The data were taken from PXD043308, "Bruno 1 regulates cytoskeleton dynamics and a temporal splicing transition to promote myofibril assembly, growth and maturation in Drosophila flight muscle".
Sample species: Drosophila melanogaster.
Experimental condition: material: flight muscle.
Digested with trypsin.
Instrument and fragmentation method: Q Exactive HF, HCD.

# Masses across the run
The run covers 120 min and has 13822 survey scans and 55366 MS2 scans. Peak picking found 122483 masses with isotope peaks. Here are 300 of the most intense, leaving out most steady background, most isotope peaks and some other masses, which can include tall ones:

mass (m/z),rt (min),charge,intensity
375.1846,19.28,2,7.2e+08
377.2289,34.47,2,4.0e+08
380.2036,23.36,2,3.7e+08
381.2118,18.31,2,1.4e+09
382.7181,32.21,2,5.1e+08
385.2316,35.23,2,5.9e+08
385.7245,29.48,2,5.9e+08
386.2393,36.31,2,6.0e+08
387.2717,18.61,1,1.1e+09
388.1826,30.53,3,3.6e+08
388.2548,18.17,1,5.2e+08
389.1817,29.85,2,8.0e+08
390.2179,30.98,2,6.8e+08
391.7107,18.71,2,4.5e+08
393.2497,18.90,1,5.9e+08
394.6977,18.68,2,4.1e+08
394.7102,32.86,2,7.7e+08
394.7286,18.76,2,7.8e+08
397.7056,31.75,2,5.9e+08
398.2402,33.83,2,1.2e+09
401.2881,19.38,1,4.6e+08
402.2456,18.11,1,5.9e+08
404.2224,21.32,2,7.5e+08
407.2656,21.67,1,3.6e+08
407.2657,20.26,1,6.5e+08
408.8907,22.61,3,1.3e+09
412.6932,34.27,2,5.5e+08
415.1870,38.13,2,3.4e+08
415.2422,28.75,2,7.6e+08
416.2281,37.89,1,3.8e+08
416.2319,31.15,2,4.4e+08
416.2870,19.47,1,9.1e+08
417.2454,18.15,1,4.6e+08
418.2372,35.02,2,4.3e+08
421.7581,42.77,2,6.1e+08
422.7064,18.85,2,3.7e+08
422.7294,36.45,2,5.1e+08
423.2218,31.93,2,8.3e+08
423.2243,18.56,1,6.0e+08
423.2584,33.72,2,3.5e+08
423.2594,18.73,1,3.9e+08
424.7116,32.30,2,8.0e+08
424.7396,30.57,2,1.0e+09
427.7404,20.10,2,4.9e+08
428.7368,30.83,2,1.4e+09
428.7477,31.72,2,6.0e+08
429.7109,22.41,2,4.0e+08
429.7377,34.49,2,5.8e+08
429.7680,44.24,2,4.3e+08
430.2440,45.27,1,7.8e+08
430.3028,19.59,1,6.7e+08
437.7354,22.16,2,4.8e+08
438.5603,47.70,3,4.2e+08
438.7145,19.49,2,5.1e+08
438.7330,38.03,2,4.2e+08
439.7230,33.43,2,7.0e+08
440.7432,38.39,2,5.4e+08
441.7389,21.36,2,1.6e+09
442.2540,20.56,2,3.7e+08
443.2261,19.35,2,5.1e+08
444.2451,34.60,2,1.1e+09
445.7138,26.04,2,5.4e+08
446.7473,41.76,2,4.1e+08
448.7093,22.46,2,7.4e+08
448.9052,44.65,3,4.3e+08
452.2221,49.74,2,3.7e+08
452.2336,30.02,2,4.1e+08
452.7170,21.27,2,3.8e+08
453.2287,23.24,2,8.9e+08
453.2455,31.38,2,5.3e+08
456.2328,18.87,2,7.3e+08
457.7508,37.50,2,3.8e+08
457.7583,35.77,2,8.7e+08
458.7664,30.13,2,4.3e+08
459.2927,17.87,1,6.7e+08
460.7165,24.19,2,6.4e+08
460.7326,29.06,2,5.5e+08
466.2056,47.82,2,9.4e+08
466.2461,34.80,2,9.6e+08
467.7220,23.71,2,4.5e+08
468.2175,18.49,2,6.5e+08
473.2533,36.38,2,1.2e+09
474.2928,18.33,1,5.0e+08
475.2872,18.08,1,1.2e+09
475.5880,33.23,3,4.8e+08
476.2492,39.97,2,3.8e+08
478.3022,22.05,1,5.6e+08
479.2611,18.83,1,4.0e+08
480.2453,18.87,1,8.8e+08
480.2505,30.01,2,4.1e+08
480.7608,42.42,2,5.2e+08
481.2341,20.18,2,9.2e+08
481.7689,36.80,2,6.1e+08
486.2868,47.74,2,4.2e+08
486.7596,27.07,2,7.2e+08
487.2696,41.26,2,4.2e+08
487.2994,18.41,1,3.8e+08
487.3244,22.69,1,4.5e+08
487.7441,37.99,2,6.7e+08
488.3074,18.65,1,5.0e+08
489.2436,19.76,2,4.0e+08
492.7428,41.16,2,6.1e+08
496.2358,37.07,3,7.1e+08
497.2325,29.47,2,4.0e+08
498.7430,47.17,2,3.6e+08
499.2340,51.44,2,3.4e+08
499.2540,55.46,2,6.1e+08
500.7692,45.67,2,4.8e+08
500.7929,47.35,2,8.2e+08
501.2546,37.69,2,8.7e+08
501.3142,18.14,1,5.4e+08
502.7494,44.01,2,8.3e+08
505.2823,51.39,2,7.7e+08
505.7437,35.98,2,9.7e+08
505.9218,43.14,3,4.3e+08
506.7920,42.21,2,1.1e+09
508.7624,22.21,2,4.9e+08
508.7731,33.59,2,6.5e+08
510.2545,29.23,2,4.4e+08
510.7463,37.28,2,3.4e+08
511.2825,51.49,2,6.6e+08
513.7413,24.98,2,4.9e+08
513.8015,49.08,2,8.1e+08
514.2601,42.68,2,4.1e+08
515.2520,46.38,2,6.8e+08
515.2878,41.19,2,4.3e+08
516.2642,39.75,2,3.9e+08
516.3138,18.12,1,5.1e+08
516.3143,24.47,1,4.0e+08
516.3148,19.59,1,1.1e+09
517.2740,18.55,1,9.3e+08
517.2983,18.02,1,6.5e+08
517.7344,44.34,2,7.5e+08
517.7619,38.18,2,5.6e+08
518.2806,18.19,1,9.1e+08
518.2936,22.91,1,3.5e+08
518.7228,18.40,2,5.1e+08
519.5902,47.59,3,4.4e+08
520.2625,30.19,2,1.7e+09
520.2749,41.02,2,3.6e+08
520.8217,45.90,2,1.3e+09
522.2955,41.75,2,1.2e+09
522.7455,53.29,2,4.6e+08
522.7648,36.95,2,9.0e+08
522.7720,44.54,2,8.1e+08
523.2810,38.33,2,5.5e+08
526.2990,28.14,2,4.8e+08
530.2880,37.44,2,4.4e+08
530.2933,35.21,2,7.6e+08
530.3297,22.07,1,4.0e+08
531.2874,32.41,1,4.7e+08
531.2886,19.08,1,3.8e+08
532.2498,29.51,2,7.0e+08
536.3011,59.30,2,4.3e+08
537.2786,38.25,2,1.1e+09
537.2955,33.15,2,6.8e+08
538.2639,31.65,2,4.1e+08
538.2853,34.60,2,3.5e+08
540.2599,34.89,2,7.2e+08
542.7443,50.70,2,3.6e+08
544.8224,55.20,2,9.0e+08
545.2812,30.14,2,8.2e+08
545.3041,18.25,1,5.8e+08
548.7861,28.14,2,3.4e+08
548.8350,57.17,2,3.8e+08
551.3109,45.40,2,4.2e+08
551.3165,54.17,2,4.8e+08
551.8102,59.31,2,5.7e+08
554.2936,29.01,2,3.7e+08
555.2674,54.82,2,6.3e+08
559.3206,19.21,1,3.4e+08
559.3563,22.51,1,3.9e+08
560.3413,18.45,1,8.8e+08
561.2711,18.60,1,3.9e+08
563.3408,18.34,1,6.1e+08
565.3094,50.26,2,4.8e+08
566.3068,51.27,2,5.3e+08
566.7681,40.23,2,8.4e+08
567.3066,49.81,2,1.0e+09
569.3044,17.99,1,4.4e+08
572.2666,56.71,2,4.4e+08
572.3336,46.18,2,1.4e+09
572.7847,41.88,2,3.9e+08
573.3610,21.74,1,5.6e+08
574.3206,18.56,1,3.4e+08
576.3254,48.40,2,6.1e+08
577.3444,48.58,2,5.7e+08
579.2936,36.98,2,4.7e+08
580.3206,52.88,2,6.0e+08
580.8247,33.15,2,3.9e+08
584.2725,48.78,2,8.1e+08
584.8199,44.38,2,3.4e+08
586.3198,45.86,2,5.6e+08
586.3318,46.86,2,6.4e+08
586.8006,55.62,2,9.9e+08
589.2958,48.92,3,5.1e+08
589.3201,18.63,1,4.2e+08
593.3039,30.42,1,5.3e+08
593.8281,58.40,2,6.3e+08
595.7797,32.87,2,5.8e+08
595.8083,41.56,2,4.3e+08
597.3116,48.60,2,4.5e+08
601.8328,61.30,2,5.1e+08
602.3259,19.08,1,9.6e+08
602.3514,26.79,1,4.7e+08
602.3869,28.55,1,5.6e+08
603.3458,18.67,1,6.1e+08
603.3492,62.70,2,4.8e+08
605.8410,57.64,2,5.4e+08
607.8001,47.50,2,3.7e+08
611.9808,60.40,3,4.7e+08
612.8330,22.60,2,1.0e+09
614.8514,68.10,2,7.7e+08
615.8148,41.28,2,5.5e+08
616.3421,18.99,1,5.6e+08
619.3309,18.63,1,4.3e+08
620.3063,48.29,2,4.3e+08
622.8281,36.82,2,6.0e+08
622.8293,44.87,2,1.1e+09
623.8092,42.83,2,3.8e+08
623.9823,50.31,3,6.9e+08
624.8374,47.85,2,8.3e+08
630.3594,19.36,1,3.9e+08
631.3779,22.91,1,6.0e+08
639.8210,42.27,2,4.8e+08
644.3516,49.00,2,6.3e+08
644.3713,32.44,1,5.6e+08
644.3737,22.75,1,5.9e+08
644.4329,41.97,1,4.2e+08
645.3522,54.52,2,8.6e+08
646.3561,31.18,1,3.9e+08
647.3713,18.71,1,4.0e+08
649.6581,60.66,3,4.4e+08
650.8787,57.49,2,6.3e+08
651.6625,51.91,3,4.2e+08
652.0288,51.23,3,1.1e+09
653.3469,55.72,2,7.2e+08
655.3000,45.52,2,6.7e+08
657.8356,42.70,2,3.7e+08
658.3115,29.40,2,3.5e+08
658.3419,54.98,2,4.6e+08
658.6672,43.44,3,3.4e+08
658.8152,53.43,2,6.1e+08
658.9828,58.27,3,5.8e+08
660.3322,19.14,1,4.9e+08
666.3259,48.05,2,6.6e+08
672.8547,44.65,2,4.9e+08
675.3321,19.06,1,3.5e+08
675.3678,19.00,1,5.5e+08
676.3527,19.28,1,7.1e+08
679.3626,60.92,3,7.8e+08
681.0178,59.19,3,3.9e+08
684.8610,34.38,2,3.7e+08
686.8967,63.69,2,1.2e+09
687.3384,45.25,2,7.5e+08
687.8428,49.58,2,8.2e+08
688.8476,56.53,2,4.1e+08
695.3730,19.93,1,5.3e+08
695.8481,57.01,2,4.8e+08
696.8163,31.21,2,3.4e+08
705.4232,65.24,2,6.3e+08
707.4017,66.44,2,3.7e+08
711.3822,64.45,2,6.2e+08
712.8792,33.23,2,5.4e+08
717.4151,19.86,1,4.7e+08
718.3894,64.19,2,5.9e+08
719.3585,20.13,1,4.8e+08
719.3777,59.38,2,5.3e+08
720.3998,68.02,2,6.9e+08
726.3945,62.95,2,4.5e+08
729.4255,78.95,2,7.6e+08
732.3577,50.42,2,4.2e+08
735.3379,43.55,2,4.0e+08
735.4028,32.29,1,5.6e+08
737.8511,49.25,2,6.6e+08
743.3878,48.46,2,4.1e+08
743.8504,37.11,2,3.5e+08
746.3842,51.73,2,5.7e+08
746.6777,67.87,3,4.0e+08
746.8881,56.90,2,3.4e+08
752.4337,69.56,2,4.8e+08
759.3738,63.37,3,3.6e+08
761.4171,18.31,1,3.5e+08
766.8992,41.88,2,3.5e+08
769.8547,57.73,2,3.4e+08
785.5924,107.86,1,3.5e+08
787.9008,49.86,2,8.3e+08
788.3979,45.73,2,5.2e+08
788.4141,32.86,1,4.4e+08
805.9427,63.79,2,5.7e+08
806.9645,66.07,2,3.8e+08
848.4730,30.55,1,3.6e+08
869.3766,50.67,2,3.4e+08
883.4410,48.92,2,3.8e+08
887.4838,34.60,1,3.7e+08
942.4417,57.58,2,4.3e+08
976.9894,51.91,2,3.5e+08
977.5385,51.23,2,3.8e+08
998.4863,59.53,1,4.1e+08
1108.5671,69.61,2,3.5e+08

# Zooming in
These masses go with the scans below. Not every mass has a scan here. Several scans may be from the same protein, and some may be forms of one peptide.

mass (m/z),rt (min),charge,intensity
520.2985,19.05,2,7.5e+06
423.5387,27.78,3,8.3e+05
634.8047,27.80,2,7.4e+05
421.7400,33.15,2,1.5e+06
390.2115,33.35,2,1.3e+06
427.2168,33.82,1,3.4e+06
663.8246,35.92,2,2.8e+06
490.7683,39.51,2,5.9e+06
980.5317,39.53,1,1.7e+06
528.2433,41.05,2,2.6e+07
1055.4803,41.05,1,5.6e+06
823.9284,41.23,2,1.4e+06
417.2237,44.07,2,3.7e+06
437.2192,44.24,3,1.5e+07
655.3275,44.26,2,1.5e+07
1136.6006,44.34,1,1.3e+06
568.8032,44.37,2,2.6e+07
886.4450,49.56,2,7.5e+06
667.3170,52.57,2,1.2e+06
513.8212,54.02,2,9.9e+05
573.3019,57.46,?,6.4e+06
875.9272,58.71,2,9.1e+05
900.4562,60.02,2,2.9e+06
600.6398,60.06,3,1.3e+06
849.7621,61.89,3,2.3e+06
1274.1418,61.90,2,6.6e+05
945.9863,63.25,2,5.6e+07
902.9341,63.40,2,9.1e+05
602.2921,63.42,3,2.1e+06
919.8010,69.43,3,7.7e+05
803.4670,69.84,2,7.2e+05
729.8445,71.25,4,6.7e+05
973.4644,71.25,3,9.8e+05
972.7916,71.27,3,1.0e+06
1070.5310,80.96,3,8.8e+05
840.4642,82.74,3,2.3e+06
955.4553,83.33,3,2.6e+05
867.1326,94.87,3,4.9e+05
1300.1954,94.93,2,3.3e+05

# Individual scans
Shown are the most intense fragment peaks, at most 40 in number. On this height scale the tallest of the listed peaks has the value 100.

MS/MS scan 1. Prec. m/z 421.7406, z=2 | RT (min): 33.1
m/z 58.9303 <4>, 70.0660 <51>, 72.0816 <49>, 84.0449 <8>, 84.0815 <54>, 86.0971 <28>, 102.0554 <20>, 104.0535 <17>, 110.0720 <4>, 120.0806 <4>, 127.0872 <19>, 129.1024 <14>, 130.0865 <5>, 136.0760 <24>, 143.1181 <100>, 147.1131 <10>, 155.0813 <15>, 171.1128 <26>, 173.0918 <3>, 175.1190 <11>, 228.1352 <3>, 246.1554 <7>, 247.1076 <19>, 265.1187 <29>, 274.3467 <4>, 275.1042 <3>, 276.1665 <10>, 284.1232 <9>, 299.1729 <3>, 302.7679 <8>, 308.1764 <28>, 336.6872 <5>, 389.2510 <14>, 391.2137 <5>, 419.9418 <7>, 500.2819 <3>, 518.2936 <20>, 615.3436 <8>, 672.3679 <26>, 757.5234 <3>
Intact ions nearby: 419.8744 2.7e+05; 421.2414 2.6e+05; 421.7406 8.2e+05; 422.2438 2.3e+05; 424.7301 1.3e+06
Ion assignments:
175.1190	y1
276.1665	y2
389.2510	y3
518.2936	y4
615.3436	y5
308.1764	y5²⁺
672.3679	y6
336.6872	y6²⁺
171.1128	b2
228.1352	b3
500.2819	y4-H2O
299.1729	y5-H2O²⁺
143.1181	a2
127.0872	int(GP-CO)
155.0813	int(GP)
284.1232	int(GPE)
70.0660	imm. P
72.0816	imm. V
84.0449	imm. E-H2O
86.0971	imm. L/I
102.0554	imm. E
Candidate: AVGPEITR
Probability correct: 0.99

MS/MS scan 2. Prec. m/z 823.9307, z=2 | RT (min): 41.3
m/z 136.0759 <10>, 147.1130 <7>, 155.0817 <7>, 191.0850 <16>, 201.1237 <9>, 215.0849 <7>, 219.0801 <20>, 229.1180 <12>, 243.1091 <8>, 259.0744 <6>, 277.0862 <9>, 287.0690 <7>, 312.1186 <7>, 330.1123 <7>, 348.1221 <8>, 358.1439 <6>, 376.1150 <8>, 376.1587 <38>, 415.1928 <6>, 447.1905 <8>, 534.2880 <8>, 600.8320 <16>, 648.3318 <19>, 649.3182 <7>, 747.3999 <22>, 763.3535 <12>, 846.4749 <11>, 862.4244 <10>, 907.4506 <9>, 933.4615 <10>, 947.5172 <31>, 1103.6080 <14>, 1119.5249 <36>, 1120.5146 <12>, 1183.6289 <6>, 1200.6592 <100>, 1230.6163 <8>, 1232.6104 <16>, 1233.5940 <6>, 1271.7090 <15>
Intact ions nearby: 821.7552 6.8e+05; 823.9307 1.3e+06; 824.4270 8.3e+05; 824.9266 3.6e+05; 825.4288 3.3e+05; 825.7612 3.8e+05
Ion assignments:
147.1130	y1
534.2880	y5
648.3318	y6
747.3999	y7
846.4749	y8
947.5172	y9
1103.6080	y11
1200.6592	y12
600.8320	y12²⁺
229.1180	b2
447.1905	b4
1183.6289	y12-NH3
358.1439	b3-H2O
201.1237	a2
155.0817	int(PG)
191.0850	int(M[+15.9949]A-CO)
219.0801	int(M[+15.9949]A)
259.0744	int(EM[+15.9949]-H2O)
277.0862	int(EM[+15.9949])
330.1123	int(EM[+15.9949]A-H2O)
348.1221	int(EM[+15.9949]A)
Candidate: VEM[+15.9949]APGVTVVNSTAQK
Probability correct: 0.90
Probable co-eluting peptide: ATNQLGEAVNTC[+57.0215]NVR (2+, m/z 823.90): b4 415.1928, y6 763.3535, y7 862.4244, y8 933.4615, y10 1119.5249, y11 1232.6104

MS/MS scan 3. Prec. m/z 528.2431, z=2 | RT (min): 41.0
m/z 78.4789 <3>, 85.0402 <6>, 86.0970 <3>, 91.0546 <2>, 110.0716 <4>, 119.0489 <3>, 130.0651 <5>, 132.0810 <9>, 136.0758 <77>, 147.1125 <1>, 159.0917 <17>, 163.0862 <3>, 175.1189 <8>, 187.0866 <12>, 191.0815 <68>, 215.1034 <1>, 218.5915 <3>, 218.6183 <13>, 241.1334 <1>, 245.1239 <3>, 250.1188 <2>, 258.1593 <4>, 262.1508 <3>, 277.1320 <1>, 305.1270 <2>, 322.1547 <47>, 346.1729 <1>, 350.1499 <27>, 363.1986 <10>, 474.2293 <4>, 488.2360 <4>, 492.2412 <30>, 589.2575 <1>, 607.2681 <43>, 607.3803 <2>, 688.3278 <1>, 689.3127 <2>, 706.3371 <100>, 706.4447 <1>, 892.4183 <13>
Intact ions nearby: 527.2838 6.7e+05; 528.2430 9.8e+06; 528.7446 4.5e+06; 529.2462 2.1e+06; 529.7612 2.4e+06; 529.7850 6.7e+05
Ion assignments:
175.1189	y1
262.1508	y2
363.1986	y3
492.2412	y4
607.2681	y5
706.3371	y6
892.4183	y7
350.1499	b2
245.1239	y2-NH3
346.1729	y3-NH3
474.2293	y4-H2O
589.2575	y5-H2O
688.3278	y6-H2O
689.3127	y6-NH3
322.1547	a2
215.1034	int(VD)
136.0758	imm. Y
159.0917	imm. W
Candidate: YWVDETSR
Probability correct: 0.99

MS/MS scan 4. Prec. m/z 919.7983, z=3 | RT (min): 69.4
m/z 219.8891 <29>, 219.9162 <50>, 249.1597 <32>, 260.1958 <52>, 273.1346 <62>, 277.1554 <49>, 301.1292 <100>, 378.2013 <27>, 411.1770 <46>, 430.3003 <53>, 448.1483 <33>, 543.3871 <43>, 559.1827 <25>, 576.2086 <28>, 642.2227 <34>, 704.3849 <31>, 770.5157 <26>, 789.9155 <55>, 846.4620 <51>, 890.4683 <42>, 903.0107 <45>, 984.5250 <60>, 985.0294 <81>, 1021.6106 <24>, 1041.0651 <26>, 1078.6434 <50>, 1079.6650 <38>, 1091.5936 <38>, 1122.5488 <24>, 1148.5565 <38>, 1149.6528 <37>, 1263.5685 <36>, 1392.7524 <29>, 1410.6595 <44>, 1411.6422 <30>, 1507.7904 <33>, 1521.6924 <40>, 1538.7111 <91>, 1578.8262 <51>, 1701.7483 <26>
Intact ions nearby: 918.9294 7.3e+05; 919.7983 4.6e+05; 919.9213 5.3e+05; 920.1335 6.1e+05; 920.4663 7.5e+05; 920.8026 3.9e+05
Ion assignments:
260.1958	y2
430.3003	y4
543.3871	y5
770.5157	y8
1021.6106	y10
1078.6434	y11
1149.6528	y12
1392.7524	y14
1507.7904	y15
1578.8262	y16
789.9155	y16²⁺
846.4620	y17²⁺
903.0107	y18²⁺
984.5250	y19²⁺
1041.0651	y20²⁺
1091.5936	y21²⁺
448.1483	b4
576.2086	b5
559.1827	b5-NH3
249.1597	int(IY-CO)
277.1554	int(IY)
378.2013	int(TIY)
985.0294	y19²⁺ isotope
Candidate: MSDNQTIYLLADNEAGHNGAVLGLLK
Probability correct: 0.99

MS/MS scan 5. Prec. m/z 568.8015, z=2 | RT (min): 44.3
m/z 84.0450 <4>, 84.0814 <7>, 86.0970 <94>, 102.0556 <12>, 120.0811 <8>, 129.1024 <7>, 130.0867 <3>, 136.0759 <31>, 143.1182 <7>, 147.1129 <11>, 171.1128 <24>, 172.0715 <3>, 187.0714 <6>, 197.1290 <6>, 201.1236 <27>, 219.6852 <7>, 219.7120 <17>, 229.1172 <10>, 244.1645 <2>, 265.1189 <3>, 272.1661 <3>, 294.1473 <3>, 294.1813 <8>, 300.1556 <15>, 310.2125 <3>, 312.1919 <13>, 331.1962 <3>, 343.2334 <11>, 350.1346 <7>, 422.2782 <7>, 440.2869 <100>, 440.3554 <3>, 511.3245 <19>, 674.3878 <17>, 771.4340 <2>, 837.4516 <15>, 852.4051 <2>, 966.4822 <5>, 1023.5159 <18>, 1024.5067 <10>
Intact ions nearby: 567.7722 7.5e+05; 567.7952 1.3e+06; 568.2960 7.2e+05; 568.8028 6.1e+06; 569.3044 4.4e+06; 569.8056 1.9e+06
Ion assignments:
147.1129	y1
343.2334	y3
440.2869	y4
511.3245	y5
674.3878	y6
837.4516	y7
1023.5159	y9
171.1128	b2
300.1556	b3
129.1024	y1-H2O
130.0867	y1-NH3
422.2782	y4-H2O
143.1182	a2
187.0714	int(GE)
197.1290	int(PV)
294.1813	int(PPV)
350.1346	int(GEY)
84.0450	imm. E-H2O
84.0814	imm. K-NH3
86.0970	imm. L/I
102.0556	imm. E
136.0759	imm. Y
Candidate: IGEYYAPPVK
Probability correct: 0.99

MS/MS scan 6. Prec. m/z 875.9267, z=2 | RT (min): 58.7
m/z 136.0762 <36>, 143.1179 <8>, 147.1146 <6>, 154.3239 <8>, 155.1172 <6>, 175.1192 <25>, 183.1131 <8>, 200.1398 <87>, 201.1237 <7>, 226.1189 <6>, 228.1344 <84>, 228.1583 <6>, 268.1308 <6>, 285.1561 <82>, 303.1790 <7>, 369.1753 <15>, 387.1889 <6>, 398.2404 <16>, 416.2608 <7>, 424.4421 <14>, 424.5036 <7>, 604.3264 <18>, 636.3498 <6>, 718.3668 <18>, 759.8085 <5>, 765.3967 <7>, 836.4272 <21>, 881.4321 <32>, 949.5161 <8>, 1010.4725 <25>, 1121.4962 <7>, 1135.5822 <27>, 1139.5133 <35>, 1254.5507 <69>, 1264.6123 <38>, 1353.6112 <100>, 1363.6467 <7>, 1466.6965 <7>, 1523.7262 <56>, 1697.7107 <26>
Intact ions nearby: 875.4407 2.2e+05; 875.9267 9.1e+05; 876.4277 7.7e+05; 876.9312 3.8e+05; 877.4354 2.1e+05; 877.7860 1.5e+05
Ion assignments:
175.1192	y1
303.1790	y2
416.2608	y3
604.3264	y5
718.3668	y6
881.4321	y7
1010.4725	y8
1139.5133	y9
1254.5507	y10
1353.6112	y11
1466.6965	y12
1523.7262	y13
228.1344	b2
285.1561	b3
398.2404	b4
1121.4962	y9-H2O
268.1308	b3-NH3
200.1398	a2
136.0762	imm. Y
Candidate: NIGIVDEEYNGMLQR
Probability correct: 0.99

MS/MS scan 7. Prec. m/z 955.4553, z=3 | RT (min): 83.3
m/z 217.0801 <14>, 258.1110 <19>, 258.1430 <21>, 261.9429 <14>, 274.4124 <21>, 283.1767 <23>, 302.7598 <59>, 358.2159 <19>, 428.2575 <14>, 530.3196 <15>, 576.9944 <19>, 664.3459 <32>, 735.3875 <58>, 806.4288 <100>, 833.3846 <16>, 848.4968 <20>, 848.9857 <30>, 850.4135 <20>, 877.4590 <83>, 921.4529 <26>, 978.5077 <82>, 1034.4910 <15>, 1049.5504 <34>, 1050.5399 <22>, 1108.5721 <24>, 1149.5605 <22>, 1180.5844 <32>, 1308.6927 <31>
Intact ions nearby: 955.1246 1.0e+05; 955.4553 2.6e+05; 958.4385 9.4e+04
Ion assignments: none
Candidate: no reliable match

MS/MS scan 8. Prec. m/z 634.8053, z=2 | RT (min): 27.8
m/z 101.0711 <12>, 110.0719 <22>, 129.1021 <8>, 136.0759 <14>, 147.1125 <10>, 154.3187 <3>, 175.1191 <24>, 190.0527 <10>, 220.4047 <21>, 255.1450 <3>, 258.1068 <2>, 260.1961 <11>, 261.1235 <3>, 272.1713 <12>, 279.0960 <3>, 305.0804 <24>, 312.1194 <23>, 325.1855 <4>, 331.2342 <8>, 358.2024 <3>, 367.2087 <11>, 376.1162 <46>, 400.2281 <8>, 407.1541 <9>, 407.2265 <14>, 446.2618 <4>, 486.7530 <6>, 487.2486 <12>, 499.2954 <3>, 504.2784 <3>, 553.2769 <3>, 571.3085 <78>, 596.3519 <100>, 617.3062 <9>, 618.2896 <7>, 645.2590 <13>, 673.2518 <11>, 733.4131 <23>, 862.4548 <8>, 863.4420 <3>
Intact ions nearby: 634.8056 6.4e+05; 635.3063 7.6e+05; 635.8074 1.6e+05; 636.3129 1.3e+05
Ion assignments:
175.1191	y1
272.1713	y2
400.2281	y3
499.2954	y4
596.3519	y5
733.4131	y6
367.2087	y6²⁺
862.4548	y7
553.2769	y9²⁺
279.0960	b2
407.1541	b3
673.2518	b5
255.1450	y2-NH3
486.7530	y8-H2O²⁺
487.2486	y8-NH3²⁺
645.2590	a5
258.1068	int(QE)
325.1855	int(PVQ)
101.0711	imm. Q
110.0719	imm. H
136.0759	imm. Y
Candidate: YDQEHPVQPR
Probability correct: 0.99

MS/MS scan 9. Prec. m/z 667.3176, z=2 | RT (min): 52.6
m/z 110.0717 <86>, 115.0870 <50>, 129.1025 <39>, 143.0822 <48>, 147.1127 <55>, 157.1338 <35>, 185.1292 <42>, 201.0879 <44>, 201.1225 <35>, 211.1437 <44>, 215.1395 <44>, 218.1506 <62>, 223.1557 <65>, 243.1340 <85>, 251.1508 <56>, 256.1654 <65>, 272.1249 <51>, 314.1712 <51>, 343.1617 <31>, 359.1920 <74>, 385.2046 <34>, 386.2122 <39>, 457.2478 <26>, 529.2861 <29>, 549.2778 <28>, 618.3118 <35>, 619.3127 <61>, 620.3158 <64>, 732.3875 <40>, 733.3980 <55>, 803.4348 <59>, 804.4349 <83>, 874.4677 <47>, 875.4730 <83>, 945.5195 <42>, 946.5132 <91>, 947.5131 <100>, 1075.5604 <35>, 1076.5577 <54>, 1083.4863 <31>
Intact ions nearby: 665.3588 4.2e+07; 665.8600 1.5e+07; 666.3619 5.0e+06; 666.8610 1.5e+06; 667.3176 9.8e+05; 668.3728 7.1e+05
Ion assignments:
147.1127	y1
359.1920	y3
1083.4863	y9
251.1508	b2
129.1025	y1-H2O
223.1557	a2
110.0717	imm. H
Candidate: HLALDMYMPDK
Probability correct: 0.90

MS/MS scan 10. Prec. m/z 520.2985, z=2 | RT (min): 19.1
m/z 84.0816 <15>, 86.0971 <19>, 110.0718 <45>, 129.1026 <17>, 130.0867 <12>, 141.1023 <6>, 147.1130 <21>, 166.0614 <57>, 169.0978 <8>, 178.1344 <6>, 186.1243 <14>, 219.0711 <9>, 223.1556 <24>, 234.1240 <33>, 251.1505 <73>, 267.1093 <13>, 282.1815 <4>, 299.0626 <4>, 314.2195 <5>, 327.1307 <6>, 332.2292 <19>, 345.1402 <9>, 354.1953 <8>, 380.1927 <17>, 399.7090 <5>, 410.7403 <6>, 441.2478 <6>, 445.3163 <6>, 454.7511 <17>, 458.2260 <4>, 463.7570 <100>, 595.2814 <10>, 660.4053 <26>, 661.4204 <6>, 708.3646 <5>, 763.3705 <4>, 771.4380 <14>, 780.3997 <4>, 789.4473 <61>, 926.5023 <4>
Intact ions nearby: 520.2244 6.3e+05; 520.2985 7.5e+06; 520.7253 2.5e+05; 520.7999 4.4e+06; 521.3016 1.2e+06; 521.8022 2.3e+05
Ion assignments:
147.1130	y1
789.4473	y7
251.1505	b2
129.1026	y1-H2O
130.0867	y1-NH3
186.1243	y2-H2O
223.1556	a2
354.1953	a3
84.0816	imm. K-NH3
86.0971	imm. L/I
110.0718	imm. H
Candidate: HLMARNIGK
Probability correct: 0.30

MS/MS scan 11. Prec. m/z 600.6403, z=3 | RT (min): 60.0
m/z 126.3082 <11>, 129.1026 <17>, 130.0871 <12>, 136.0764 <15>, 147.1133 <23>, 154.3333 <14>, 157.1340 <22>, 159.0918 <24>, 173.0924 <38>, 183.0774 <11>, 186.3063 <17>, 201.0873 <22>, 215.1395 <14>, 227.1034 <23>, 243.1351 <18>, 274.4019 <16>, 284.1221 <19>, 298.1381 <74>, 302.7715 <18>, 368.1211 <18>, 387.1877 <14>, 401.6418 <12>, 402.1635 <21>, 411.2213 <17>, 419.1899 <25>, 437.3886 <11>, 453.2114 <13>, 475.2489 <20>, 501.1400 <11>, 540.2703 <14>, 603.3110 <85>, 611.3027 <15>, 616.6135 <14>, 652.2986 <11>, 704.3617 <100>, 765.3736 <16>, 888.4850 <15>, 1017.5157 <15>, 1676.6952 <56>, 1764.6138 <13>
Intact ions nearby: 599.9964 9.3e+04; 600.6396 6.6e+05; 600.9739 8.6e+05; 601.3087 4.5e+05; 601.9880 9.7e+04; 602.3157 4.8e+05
Ion assignments:
147.1133	y1
475.2489	y4
603.3110	y6
704.3617	y7
888.4850	y9
1017.5157	y10
201.0873	b2
129.1026	y1-H2O
130.0871	y1-NH3
387.1877	y3-NH3
183.0774	b2-H2O
284.1221	b3-H2O
652.2986	b7-H2O
765.3736	b8-H2O
173.0924	a2
215.1395	int(IT)
227.1034	int(PE)
243.1351	int(IE)
298.1381	int(APE)
411.2213	int(PEAI)
540.2703	int(PEAIE)
611.3027	int(PEAIEA)
Candidate: EATAPEAIEAITGAAQEK
Probability correct: 0.90

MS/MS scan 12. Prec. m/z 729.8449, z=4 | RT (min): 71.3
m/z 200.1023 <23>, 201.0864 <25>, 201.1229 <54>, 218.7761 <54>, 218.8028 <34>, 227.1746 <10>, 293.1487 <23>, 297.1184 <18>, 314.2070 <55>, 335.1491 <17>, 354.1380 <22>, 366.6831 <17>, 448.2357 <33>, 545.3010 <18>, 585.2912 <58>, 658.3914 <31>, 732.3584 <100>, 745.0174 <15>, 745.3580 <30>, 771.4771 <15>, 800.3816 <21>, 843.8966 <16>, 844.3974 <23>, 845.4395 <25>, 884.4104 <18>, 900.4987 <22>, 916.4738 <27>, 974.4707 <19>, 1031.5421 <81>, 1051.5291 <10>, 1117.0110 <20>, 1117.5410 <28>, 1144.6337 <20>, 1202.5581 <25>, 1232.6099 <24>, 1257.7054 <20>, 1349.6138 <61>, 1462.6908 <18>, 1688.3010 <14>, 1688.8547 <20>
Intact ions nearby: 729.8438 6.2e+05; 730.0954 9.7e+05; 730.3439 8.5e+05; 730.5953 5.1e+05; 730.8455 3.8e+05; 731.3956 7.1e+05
Ion assignments:
335.1491	y2
448.2357	y3
585.2912	y4
293.1487	y4²⁺
732.3584	y5
366.6831	y5²⁺
845.4395	y6
916.4738	y7
1349.6138	y11
1462.6908	y12
800.3816	y13²⁺
843.8966	y14²⁺
1117.0110	y19²⁺
745.0174	y19³⁺
844.3974	y22³⁺
200.1023	b3
201.0864	int(AE)
201.1229	int(LS)
745.3580	y19³⁺ isotope
Candidate: GAAEGQGLGNDFLSHISAC[+57.0215]DAIFHLC[+57.0215]R
Probability correct: 0.99

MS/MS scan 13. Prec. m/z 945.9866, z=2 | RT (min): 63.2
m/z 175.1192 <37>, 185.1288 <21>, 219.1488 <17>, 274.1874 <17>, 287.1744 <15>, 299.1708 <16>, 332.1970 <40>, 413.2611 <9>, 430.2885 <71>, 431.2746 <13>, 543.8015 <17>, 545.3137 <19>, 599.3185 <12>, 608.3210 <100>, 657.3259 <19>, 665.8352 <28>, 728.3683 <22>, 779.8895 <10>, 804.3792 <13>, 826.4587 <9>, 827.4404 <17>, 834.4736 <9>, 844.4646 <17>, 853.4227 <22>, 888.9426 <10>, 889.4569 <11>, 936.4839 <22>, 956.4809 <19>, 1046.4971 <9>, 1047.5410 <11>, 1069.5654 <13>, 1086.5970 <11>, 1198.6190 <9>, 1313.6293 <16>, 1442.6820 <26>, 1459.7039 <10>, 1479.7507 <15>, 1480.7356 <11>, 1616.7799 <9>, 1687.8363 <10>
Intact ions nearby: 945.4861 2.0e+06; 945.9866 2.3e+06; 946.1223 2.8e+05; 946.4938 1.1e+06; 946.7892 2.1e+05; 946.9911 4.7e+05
Ion assignments: none
Candidate: no peptide assigned
Some peaks fit a peptide that may have been co-isolated: LAFVEDELEVAEDRVR (2+, m/z 945.49): y1 175.1192, b2 185.1288, y2 274.1874, b3 332.1970, y3 430.2885, y4 545.3137, b7 804.3792, y7 844.4646, b9 1046.4971, y9 1086.5970, y12 1459.7039, b14 1616.7799

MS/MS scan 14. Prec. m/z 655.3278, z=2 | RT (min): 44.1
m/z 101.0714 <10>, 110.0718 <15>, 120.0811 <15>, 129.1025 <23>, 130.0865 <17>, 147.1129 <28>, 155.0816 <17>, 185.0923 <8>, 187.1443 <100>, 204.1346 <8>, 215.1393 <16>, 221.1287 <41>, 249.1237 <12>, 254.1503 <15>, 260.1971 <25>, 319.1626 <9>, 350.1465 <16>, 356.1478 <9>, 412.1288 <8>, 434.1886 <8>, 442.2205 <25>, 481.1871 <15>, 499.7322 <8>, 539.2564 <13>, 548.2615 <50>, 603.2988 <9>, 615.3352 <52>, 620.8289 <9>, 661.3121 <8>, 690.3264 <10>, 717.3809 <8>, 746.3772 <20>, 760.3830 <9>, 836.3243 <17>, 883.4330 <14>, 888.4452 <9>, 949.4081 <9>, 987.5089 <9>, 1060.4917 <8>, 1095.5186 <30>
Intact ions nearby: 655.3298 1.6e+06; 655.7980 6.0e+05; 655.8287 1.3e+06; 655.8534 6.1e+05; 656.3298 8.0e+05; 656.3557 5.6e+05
Ion assignments:
147.1129	y1
260.1971	y2
615.3352	y5
746.3772	y6
883.4330	y7
442.2205	y7²⁺
499.7322	y8²⁺
1095.5186	y9
548.2615	y9²⁺
215.1393	b2
129.1025	y1-H2O
130.0865	y1-NH3
539.2564	y9-H2O²⁺
187.1443	a2
350.1465	int(PDH)
356.1478	int(PEE)
481.1871	int(PDHM)
110.0718	imm. H
Candidate: TLPDHMPEELK
Probability correct: 0.99

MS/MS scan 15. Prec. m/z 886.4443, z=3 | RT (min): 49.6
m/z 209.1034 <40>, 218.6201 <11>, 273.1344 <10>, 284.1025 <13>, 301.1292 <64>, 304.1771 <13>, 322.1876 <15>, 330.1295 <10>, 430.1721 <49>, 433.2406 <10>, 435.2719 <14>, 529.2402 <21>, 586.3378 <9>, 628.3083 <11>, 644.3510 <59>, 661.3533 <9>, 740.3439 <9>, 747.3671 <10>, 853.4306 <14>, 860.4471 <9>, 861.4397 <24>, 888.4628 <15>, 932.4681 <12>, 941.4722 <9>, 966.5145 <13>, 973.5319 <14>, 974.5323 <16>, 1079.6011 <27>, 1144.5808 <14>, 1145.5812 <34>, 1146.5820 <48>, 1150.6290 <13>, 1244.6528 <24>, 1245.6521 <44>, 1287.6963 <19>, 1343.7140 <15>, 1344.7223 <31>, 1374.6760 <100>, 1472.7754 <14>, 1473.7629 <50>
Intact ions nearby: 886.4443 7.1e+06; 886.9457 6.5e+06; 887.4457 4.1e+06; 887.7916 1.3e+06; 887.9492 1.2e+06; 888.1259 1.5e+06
Ion assignments:
1287.6963	y10
644.3510	y10²⁺
Candidate: YRHAGDLTGEAPTRPRANIWC[+57.0215]SK at M+1
Probability correct: 0.30

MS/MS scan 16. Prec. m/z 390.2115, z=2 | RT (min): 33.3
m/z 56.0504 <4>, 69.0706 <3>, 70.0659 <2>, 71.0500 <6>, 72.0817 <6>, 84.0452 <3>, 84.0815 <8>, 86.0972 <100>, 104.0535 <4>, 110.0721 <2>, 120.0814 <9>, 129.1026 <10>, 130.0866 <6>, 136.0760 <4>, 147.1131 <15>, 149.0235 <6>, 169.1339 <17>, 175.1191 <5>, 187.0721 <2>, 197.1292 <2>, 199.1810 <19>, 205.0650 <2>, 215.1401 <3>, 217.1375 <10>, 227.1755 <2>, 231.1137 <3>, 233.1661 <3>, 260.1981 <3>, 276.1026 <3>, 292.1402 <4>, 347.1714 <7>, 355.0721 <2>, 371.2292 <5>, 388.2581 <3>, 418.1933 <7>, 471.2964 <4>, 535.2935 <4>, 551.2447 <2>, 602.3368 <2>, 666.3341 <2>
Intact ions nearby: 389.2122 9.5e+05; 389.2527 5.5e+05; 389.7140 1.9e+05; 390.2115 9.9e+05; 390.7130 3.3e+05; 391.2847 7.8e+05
Ion assignments:
147.1131	y1
260.1981	y2
388.2581	y4
535.2935	y5
666.3341	y6
129.1026	y1-H2O
130.0866	y1-NH3
371.2292	y4-NH3
471.2964	y5-CH4SO
602.3368	y6-CH4SO
217.1375	a2
205.0650	int(M[+15.9949]G)
276.1026	int(M[+15.9949]GA)
84.0815	imm. K-NH3
86.0972	imm. L/I
104.0535	imm. M
Candidate: LMM[+15.9949]GALK
Probability correct: 0.99

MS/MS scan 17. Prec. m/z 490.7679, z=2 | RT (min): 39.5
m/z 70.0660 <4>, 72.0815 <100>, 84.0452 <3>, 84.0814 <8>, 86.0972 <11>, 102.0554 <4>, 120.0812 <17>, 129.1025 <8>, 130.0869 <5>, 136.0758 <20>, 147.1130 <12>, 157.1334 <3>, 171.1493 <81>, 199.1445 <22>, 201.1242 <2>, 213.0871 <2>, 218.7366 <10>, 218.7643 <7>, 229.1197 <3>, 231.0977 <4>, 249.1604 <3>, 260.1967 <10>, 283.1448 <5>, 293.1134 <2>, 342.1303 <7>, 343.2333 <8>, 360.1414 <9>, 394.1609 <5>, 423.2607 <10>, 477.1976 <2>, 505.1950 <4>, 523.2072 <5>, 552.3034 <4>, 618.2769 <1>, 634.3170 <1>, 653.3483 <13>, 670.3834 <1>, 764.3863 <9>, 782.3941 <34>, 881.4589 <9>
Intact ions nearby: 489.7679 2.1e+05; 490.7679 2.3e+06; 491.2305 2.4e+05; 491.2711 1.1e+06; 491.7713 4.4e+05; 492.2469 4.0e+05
Ion assignments:
147.1130	y1
260.1967	y2
423.2607	y3
552.3034	y4
653.3483	y5
782.3941	y6
881.4589	y7
199.1445	b2
129.1025	y1-H2O
130.0869	y1-NH3
764.3863	y6-H2O
171.1493	a2
201.1242	int(VE-CO)
213.0871	int(ET-H2O)
229.1197	int(VE)
231.0977	int(ET)
293.1134	int(EY)
342.1303	int(ETE-H2O)
360.1414	int(ETE)
394.1609	int(TEY)
523.2072	int(ETEY)
72.0815	imm. V
84.0452	imm. E-H2O
84.0814	imm. K-NH3
86.0972	imm. L/I
102.0554	imm. E
136.0758	imm. Y
Candidate: VVETEYLK
Probability correct: 0.99

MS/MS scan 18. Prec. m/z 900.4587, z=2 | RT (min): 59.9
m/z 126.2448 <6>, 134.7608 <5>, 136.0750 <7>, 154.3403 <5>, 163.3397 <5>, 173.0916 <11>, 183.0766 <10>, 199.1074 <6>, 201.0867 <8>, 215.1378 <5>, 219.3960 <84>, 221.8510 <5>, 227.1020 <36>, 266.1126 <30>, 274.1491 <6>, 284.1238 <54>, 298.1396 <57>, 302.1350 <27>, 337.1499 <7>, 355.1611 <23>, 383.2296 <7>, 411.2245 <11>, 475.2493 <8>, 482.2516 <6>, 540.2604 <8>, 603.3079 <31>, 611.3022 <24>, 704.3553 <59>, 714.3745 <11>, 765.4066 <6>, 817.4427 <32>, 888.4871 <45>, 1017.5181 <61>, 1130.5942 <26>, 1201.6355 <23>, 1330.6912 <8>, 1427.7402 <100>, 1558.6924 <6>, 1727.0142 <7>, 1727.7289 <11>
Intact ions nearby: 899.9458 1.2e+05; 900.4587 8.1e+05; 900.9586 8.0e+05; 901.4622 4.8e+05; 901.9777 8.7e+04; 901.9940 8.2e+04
Same neutral mass as scan 11, at another charge and at about the same time. Shared peaks include scan 11's b2, y4, y6, y7, y9 and y10.
Ion assignments:
475.2493	y4
603.3079	y6
704.3553	y7
817.4427	y8
888.4871	y9
1017.5181	y10
1130.5942	y11
1201.6355	y12
1330.6912	y13
1427.7402	y14
714.3745	y14²⁺
201.0867	b2
302.1350	b3
183.0766	b2-H2O
284.1238	b3-H2O
355.1611	b4-H2O
173.0916	a2
199.1074	int(PE-CO)
215.1378	int(IT)
227.1020	int(PE)
298.1396	int(APE)
411.2245	int(PEAI)
611.3022	int(PEAIEA)
Candidate: EATAPEAIEAITGAAQEK
Probability correct: 0.99

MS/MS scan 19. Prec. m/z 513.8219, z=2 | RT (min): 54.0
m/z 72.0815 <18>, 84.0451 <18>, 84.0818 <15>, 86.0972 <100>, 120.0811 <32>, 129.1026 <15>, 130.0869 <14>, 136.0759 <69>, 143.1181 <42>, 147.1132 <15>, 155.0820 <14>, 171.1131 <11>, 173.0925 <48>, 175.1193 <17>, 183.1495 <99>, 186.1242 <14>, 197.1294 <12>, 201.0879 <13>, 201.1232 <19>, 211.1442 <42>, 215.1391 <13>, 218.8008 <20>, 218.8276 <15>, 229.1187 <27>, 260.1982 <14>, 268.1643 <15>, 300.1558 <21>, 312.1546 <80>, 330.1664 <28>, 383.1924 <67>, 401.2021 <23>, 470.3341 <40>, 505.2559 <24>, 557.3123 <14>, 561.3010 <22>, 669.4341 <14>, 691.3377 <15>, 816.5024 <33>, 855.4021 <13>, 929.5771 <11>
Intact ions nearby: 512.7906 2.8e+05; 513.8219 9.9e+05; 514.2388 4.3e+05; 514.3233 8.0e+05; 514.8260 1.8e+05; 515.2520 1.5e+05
Ion assignments:
147.1132	y1
260.1982	y2
470.3341	y4
669.4341	y6
816.5024	y7
929.5771	y8
211.1442	b2
557.3123	b5
129.1026	y1-H2O
130.0869	y1-NH3
183.1495	a2
84.0451	imm. Q-NH3
84.0818	imm. K-NH3
86.0972	imm. L/I
120.0811	imm. F
Candidate: PLFAQPIIK
Probability correct: 0.99

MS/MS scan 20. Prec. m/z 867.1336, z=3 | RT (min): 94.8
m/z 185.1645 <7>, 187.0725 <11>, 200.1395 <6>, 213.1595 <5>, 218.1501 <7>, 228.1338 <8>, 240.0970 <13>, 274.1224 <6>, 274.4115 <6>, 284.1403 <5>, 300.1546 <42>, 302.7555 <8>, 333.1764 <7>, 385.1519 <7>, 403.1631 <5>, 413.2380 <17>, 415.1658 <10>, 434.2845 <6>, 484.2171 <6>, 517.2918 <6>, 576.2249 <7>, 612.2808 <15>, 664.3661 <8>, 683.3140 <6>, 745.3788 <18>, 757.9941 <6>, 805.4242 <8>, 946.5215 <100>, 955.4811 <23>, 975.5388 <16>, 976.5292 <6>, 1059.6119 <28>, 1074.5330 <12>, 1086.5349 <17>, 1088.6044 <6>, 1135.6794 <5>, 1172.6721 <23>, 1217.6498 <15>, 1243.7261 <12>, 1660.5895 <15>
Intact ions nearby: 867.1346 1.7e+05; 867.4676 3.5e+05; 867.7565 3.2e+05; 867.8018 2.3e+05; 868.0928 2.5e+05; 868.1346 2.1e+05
Ion assignments:
946.5215	y8
1059.6119	y9
1172.6721	y10
1243.7261	y11
213.1595	b2
745.3788	b7
185.1645	a2
484.2171	int(PWAE)
612.2808	int(PWAEQ)
683.3140	int(PWAEQA)
Candidate: LVEQFGAPWAEQAIIPMILVMSR
Probability correct: 0.90
Probable co-eluting peptide: DALLVEINPYAEDAMSGFFALDAK (3+, m/z 867.42): b2 187.0725, y2 218.1501, b3 300.1546, y3 333.1764, b4 413.2380, y6 664.3661, y9 955.4811, y10 1086.5349

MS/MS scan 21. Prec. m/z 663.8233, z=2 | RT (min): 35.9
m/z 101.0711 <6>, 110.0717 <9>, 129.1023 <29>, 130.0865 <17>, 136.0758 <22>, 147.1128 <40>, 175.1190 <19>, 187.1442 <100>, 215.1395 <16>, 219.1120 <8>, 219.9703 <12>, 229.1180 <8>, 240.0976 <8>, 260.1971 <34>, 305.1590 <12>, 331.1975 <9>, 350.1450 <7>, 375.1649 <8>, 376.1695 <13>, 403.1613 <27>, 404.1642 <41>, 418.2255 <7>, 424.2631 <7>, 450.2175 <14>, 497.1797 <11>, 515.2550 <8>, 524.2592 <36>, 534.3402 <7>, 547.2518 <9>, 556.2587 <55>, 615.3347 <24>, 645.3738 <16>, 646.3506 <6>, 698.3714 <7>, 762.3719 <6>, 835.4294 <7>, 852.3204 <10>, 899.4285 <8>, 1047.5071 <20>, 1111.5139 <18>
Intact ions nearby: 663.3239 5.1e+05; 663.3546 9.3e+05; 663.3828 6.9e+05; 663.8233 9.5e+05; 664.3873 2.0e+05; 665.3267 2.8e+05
Ion assignments:
147.1128	y1
260.1971	y2
615.3347	y5
762.3719	y6
899.4285	y7
450.2175	y7²⁺
1111.5139	y9
556.2587	y9²⁺
215.1395	b2
129.1023	y1-H2O
130.0865	y1-NH3
698.3714	y6-CH4SO
835.4294	y7-CH4SO
1047.5071	y9-CH4SO
524.2592	y9-CH4SO²⁺
547.2518	y9-H2O²⁺
187.1442	a2
350.1450	int(PDH)
497.1797	int(PDHM[+15.9949])
110.0717	imm. H
Candidate: TLPDHM[+15.9949]PEELK at M+1
Probability correct: 0.99

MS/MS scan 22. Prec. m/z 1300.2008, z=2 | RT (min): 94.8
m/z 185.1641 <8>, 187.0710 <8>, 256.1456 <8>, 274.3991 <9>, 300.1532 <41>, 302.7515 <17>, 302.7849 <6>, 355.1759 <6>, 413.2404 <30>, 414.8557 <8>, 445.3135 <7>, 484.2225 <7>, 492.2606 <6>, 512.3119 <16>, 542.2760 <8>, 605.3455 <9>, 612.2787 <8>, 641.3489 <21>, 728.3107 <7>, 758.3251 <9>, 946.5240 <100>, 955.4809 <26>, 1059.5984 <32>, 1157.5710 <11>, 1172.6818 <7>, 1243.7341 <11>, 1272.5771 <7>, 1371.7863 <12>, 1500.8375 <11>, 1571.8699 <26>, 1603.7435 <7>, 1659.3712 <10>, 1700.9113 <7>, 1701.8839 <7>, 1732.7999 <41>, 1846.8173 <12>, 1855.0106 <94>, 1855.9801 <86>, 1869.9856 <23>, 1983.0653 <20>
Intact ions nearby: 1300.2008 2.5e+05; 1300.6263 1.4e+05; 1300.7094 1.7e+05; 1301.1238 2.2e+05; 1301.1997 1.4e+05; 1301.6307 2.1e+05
Same neutral mass as scan 20, at another charge and at about the same time. The peaks in common include that scan's y8, y9, y10 and y11.
Ion assignments:
492.2606	y4
605.3455	y5
946.5240	y8
1059.5984	y9
1172.6818	y10
1243.7341	y11
1371.7863	y12
1500.8375	y13
1571.8699	y14
1855.0106	y16
1983.0653	y18
185.1641	a2
355.1759	int(APW)
484.2225	int(PWAE)
612.2787	int(PWAEQ)
Candidate: LVEQFGAPWAEQAIIPMILVMSR
Probability correct: 0.90
Probable co-eluting peptide: DALLVEINPYAEDAMSGFFALDAK (2+, m/z 1300.64): b2 187.0710, b4 413.2404, b5 512.3119, b6 641.3489, y11 1157.5710, y16 1732.7999

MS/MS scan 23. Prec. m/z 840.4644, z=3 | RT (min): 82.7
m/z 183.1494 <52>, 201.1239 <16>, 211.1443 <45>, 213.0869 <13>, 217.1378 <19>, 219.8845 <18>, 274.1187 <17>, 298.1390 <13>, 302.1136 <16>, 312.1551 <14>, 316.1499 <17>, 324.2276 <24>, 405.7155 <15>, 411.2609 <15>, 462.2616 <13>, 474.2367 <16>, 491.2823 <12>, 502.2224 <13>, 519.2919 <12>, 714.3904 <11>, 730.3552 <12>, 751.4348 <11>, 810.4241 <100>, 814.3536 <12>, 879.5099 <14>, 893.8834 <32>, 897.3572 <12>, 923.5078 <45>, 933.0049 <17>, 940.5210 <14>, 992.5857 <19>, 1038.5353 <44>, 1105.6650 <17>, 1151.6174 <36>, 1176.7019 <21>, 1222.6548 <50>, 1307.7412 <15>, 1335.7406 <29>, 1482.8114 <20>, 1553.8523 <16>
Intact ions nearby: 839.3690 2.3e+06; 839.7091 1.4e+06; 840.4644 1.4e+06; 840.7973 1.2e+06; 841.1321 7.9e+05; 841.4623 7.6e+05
Ion assignments:
519.2919	y5
810.4241	y8
405.7155	y8²⁺
923.5078	y9
1038.5353	y10
1151.6174	y11
1222.6548	y12
1335.7406	y13
1482.8114	y14
1553.8523	y15
933.0049	y18²⁺
217.1378	a2
183.1494	int(PL-CO)
201.1239	int(LS)
211.1443	int(PL)
213.0869	int(PD)
312.1551	int(PDV)
324.2276	int(PLL)
411.2609	int(PLLS)
Candidate: LMPLLSPDVAFLAIDLPGHGLSSR
Probability correct: 0.90

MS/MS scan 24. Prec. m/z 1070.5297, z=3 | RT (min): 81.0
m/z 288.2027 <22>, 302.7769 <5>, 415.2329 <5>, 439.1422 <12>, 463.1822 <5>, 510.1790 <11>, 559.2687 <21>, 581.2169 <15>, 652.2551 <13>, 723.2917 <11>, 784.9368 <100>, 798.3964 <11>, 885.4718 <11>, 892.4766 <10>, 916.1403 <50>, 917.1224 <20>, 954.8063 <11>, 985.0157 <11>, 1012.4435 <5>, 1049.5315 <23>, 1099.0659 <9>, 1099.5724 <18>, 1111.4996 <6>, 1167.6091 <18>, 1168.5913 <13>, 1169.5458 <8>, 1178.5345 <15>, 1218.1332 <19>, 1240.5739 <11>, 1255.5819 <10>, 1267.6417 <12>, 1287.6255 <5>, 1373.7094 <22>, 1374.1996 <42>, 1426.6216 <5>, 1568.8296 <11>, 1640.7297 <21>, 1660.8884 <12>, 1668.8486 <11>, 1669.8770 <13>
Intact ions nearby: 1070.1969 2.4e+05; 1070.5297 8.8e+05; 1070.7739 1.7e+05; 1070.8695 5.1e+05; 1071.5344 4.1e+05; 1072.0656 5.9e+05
Ion assignments:
288.2027	y2
784.9368	y13²⁺
985.0157	y17²⁺
1049.5315	y18²⁺
1099.0659	y19²⁺
1167.6091	y20²⁺
1218.1332	y21²⁺
1267.6417	y22²⁺
1373.7094	y24²⁺
463.1822	b4
1012.4435	b9
1111.4996	b10
1426.6216	b13
1640.7297	b15
1099.5724	y19²⁺ isotope
1374.1996	y24²⁺ isotope
Candidate: AFEDPDVTHVEGEVDPVRDLEIISEELR at M+1
Probability correct: 0.90

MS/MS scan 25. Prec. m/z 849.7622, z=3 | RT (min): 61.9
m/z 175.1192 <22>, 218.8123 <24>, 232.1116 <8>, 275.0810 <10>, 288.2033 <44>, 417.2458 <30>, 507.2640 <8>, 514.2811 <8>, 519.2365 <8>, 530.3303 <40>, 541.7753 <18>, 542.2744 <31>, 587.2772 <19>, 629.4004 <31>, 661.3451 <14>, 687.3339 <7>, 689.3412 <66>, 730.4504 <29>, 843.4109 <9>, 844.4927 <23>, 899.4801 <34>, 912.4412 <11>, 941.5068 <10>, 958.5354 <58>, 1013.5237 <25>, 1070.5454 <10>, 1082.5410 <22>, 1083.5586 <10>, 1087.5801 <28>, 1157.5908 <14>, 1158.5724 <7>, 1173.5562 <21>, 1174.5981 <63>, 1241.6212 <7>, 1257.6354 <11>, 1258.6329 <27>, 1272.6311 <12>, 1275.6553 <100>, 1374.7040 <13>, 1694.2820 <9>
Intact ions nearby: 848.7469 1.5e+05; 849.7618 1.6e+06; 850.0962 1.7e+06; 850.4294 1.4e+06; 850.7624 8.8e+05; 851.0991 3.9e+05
Ion assignments:
175.1192	y1
288.2033	y2
417.2458	y3
530.3303	y4
629.4004	y5
730.4504	y6
844.4927	y7
958.5354	y8
1087.5801	y9
1174.5981	y10
1275.6553	y11
1374.7040	y12
542.2744	b5
689.3412	b6
899.4801	b8
1013.5237	b9
507.2640	b9²⁺
1173.5562	b10
587.2772	b10²⁺
1272.6311	b11
687.3339	b12²⁺
941.5068	y8-NH3
1070.5454	y9-NH3
1157.5908	y10-NH3
1257.6354	y11-H2O
1258.6329	y11-NH3
514.2811	a5
661.3451	a6
275.0810	int(NC[+57.0215])
519.2365	int(YAHF)
Candidate: AVYAHFPINC[+57.0215]VTSENNTVIEIR
Probability correct: 0.99

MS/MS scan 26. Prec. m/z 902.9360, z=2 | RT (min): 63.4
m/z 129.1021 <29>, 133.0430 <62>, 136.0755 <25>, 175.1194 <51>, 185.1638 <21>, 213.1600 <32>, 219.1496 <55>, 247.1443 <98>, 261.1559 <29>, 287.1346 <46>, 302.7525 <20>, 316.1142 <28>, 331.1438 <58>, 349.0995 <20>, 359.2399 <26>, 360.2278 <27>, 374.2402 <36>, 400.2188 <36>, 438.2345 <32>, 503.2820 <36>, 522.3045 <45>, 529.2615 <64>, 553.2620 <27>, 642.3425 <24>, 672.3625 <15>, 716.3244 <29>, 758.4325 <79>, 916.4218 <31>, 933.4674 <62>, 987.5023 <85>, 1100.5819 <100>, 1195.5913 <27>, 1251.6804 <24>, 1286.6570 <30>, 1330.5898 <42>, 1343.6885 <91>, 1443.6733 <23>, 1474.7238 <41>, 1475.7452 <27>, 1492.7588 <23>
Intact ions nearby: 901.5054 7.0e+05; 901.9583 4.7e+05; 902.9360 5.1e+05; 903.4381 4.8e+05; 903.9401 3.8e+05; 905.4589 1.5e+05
Ion assignments:
175.1194	y1
359.2399	y3
522.3045	y4
758.4325	y6
987.5023	y8
1100.5819	y9
1286.6570	y10
1343.6885	y11
1474.7238	y12
331.1438	b3
349.0995	int(C[+57.0215]MG)
133.0430	imm. C(cam)
136.0755	imm. Y
Candidate: GLC[+57.0215]MGWLNDHVYAIR
Probability correct: 0.99

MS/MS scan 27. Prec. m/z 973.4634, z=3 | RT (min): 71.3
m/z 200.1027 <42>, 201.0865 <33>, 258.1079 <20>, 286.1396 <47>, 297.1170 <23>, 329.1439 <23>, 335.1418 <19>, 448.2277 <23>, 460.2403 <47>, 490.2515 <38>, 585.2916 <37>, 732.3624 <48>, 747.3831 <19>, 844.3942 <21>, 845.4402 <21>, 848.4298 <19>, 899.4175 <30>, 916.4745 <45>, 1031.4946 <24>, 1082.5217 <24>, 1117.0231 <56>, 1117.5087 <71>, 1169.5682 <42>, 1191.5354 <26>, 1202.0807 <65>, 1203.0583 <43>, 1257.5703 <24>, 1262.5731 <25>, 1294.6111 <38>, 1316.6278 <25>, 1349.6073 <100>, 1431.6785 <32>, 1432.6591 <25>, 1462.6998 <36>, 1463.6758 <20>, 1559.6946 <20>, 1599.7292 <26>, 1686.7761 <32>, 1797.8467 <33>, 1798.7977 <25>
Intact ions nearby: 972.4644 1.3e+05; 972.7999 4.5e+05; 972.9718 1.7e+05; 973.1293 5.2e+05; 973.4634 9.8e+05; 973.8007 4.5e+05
Ion assignments:
448.2277	y3
585.2916	y4
732.3624	y5
845.4402	y6
916.4745	y7
1031.4946	y8
1191.5354	y9
1262.5731	y10
1349.6073	y11
1462.6998	y12
1599.7292	y13
1686.7761	y14
1117.0231	y19²⁺
1202.0807	y21²⁺
1294.6111	y23²⁺
200.1027	b3
329.1439	b4
1117.5087	b12
1257.5703	y22-NH3²⁺
201.0865	int(AE)
258.1079	int(AEG)
Candidate: GAAEGQGLGNDFLSHISAC[+57.0215]DAIFHLC[+57.0215]R at M+2
Probability correct: 0.99

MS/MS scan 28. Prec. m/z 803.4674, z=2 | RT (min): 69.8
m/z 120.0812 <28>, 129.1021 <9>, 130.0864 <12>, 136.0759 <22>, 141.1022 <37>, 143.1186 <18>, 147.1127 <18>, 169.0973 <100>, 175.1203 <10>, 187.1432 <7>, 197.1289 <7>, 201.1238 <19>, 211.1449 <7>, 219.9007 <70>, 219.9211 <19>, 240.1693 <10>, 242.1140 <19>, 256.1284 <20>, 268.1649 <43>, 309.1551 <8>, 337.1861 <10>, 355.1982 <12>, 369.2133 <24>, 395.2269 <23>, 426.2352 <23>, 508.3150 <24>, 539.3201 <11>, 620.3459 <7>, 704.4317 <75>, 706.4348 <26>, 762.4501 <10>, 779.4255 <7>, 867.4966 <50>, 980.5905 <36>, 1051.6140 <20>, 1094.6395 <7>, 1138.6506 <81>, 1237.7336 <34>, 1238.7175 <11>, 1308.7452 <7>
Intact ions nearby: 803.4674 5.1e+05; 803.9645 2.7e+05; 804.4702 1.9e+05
Ion assignments:
147.1127	y1
395.2269	y3
508.3150	y4
704.4317	y6
867.4966	y7
980.5905	y8
1051.6140	y9
1138.6506	y10
1237.7336	y11
1308.7452	y12
201.1238	b2
369.2133	b4
129.1021	y1-H2O
130.0864	y1-NH3
141.1022	int(PA-CO)
169.0973	int(PA)
197.1289	int(PV)
256.1284	int(SPA)
268.1649	int(PAV)
355.1982	int(SPAV)
426.2352	int(PAVSA)
539.3201	int(PAVSAI)
120.0812	imm. F
136.0759	imm. Y
Candidate: LSPAVSAIYPVLFTK
Probability correct: 0.99

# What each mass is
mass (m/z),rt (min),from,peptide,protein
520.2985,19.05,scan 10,HLMARNIGK (only a guess),"LD40450p (Q9VP51), if the peptide is right"
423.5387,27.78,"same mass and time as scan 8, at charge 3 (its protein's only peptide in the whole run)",YDQEHPVQPR,FI19812p1 (H8F4V3) (rests on one peptide)
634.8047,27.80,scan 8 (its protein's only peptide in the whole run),YDQEHPVQPR,FI19812p1 (H8F4V3) (rests on one peptide)
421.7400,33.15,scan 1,AVGPEITR,Pp2A-29B
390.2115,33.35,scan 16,LMM[+15.9949]GALK,Mitochondrial inner membrane protease ATP23 (Q9VJD0)
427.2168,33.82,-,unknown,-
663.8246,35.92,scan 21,TLPDHM[+15.9949]PEELK at M+1,nrv3
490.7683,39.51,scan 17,VVETEYLK,Pp2A-29B
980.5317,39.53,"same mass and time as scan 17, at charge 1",VVETEYLK,Pp2A-29B
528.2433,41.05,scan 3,YWVDETSR,nrv3
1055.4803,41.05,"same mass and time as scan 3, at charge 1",YWVDETSR,nrv3
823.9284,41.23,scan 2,VEM[+15.9949]APGVTVVNSTAQK,RpL9
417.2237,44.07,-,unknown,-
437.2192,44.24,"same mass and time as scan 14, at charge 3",TLPDHMPEELK,nrv3
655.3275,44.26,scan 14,TLPDHMPEELK,nrv3
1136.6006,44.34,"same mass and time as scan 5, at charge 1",IGEYYAPPVK,nrv3
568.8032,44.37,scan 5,IGEYYAPPVK,nrv3
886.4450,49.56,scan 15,YRHAGDLTGEAPTRPRANIWC[+57.0215]SK at M+1 (only a guess),"LD40450p (Q9VP51), if the peptide is right"
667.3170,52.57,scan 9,HLALDMYMPDK,RpL9
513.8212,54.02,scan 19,PLFAQPIIK,Atat
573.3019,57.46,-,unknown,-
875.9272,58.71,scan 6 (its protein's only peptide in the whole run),NIGIVDEEYNGMLQR,RH05486p (Q5BII6) (rests on one peptide)
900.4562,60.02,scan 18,EATAPEAIEAITGAAQEK,Mitochondrial inner membrane protease ATP23 (Q9VJD0)
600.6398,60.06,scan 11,EATAPEAIEAITGAAQEK,Mitochondrial inner membrane protease ATP23 (Q9VJD0)
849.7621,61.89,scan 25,AVYAHFPINC[+57.0215]VTSENNTVIEIR,RpL9
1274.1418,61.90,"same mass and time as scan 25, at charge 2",AVYAHFPINC[+57.0215]VTSENNTVIEIR,RpL9
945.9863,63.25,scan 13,unknown,-
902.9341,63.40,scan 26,GLC[+57.0215]MGWLNDHVYAIR,Pp2A-29B
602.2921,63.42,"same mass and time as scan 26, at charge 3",GLC[+57.0215]MGWLNDHVYAIR,Pp2A-29B
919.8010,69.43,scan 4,MSDNQTIYLLADNEAGHNGAVLGLLK,Atat
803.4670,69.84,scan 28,LSPAVSAIYPVLFTK,GstO2
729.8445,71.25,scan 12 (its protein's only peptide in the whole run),GAAEGQGLGNDFLSHISAC[+57.0215]DAIFHLC[+57.0215]R,CG1354 (rests on one peptide)
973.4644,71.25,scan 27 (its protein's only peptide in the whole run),GAAEGQGLGNDFLSHISAC[+57.0215]DAIFHLC[+57.0215]R at M+2,CG1354 (rests on one peptide)
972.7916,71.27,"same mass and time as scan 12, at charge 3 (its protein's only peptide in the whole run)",GAAEGQGLGNDFLSHISAC[+57.0215]DAIFHLC[+57.0215]R,CG1354 (rests on one peptide)
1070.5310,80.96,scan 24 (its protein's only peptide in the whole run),AFEDPDVTHVEGEVDPVRDLEIISEELR at M+1,CG1354 (rests on one peptide)
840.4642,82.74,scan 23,LMPLLSPDVAFLAIDLPGHGLSSR,LD40450p (Q9VP51)
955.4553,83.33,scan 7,unknown,-
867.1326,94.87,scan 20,LVEQFGAPWAEQAIIPMILVMSR,Pp2A-29B
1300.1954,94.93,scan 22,LVEQFGAPWAEQAIIPMILVMSR,Pp2A-29B

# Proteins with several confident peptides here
- Scans 1, 17, 20, 22 and 26: 4 peptides of Serine/threonine-protein phosphatase PP2A 65 kDa regulatory subunit (Pp2A-29B, P36179). These scans cover residues 197-204, 275-282, 447-461 and 471-493 of its 591 residues.
- Scans 2, 9 and 25: 3 peptides of Large ribosomal subunit protein uL6 (RpL9, P50882). These scans cover residues 40-50, 92-113 and 124-139 of its 190 residues.
- Scans 3, 5, 14 and 21: 3 peptides of FI04632p (nrv3, Q7JS69). These scans cover residues 6-15, 119-126 and 199-209 of its 311 residues.
- Scans 4 and 19: 2 peptides of Alpha-tubulin N-acetyltransferase 1 (Atat, Q9VSY4). These scans cover residues 10-18 and 71-96 of its 461 residues.
- Scans 11, 16 and 18: 2 peptides of Mitochondrial inner membrane protease ATP23 (Dmel\CG5131, Q9VJD0). These scans cover residues 11-28 and 105-111 of its 283 residues.
- Scans 12, 24 and 27: 2 peptides of Obg-like ATPase 1 (CG1354, Q8SWU7). These scans cover residues 98-152 of its 397 residues.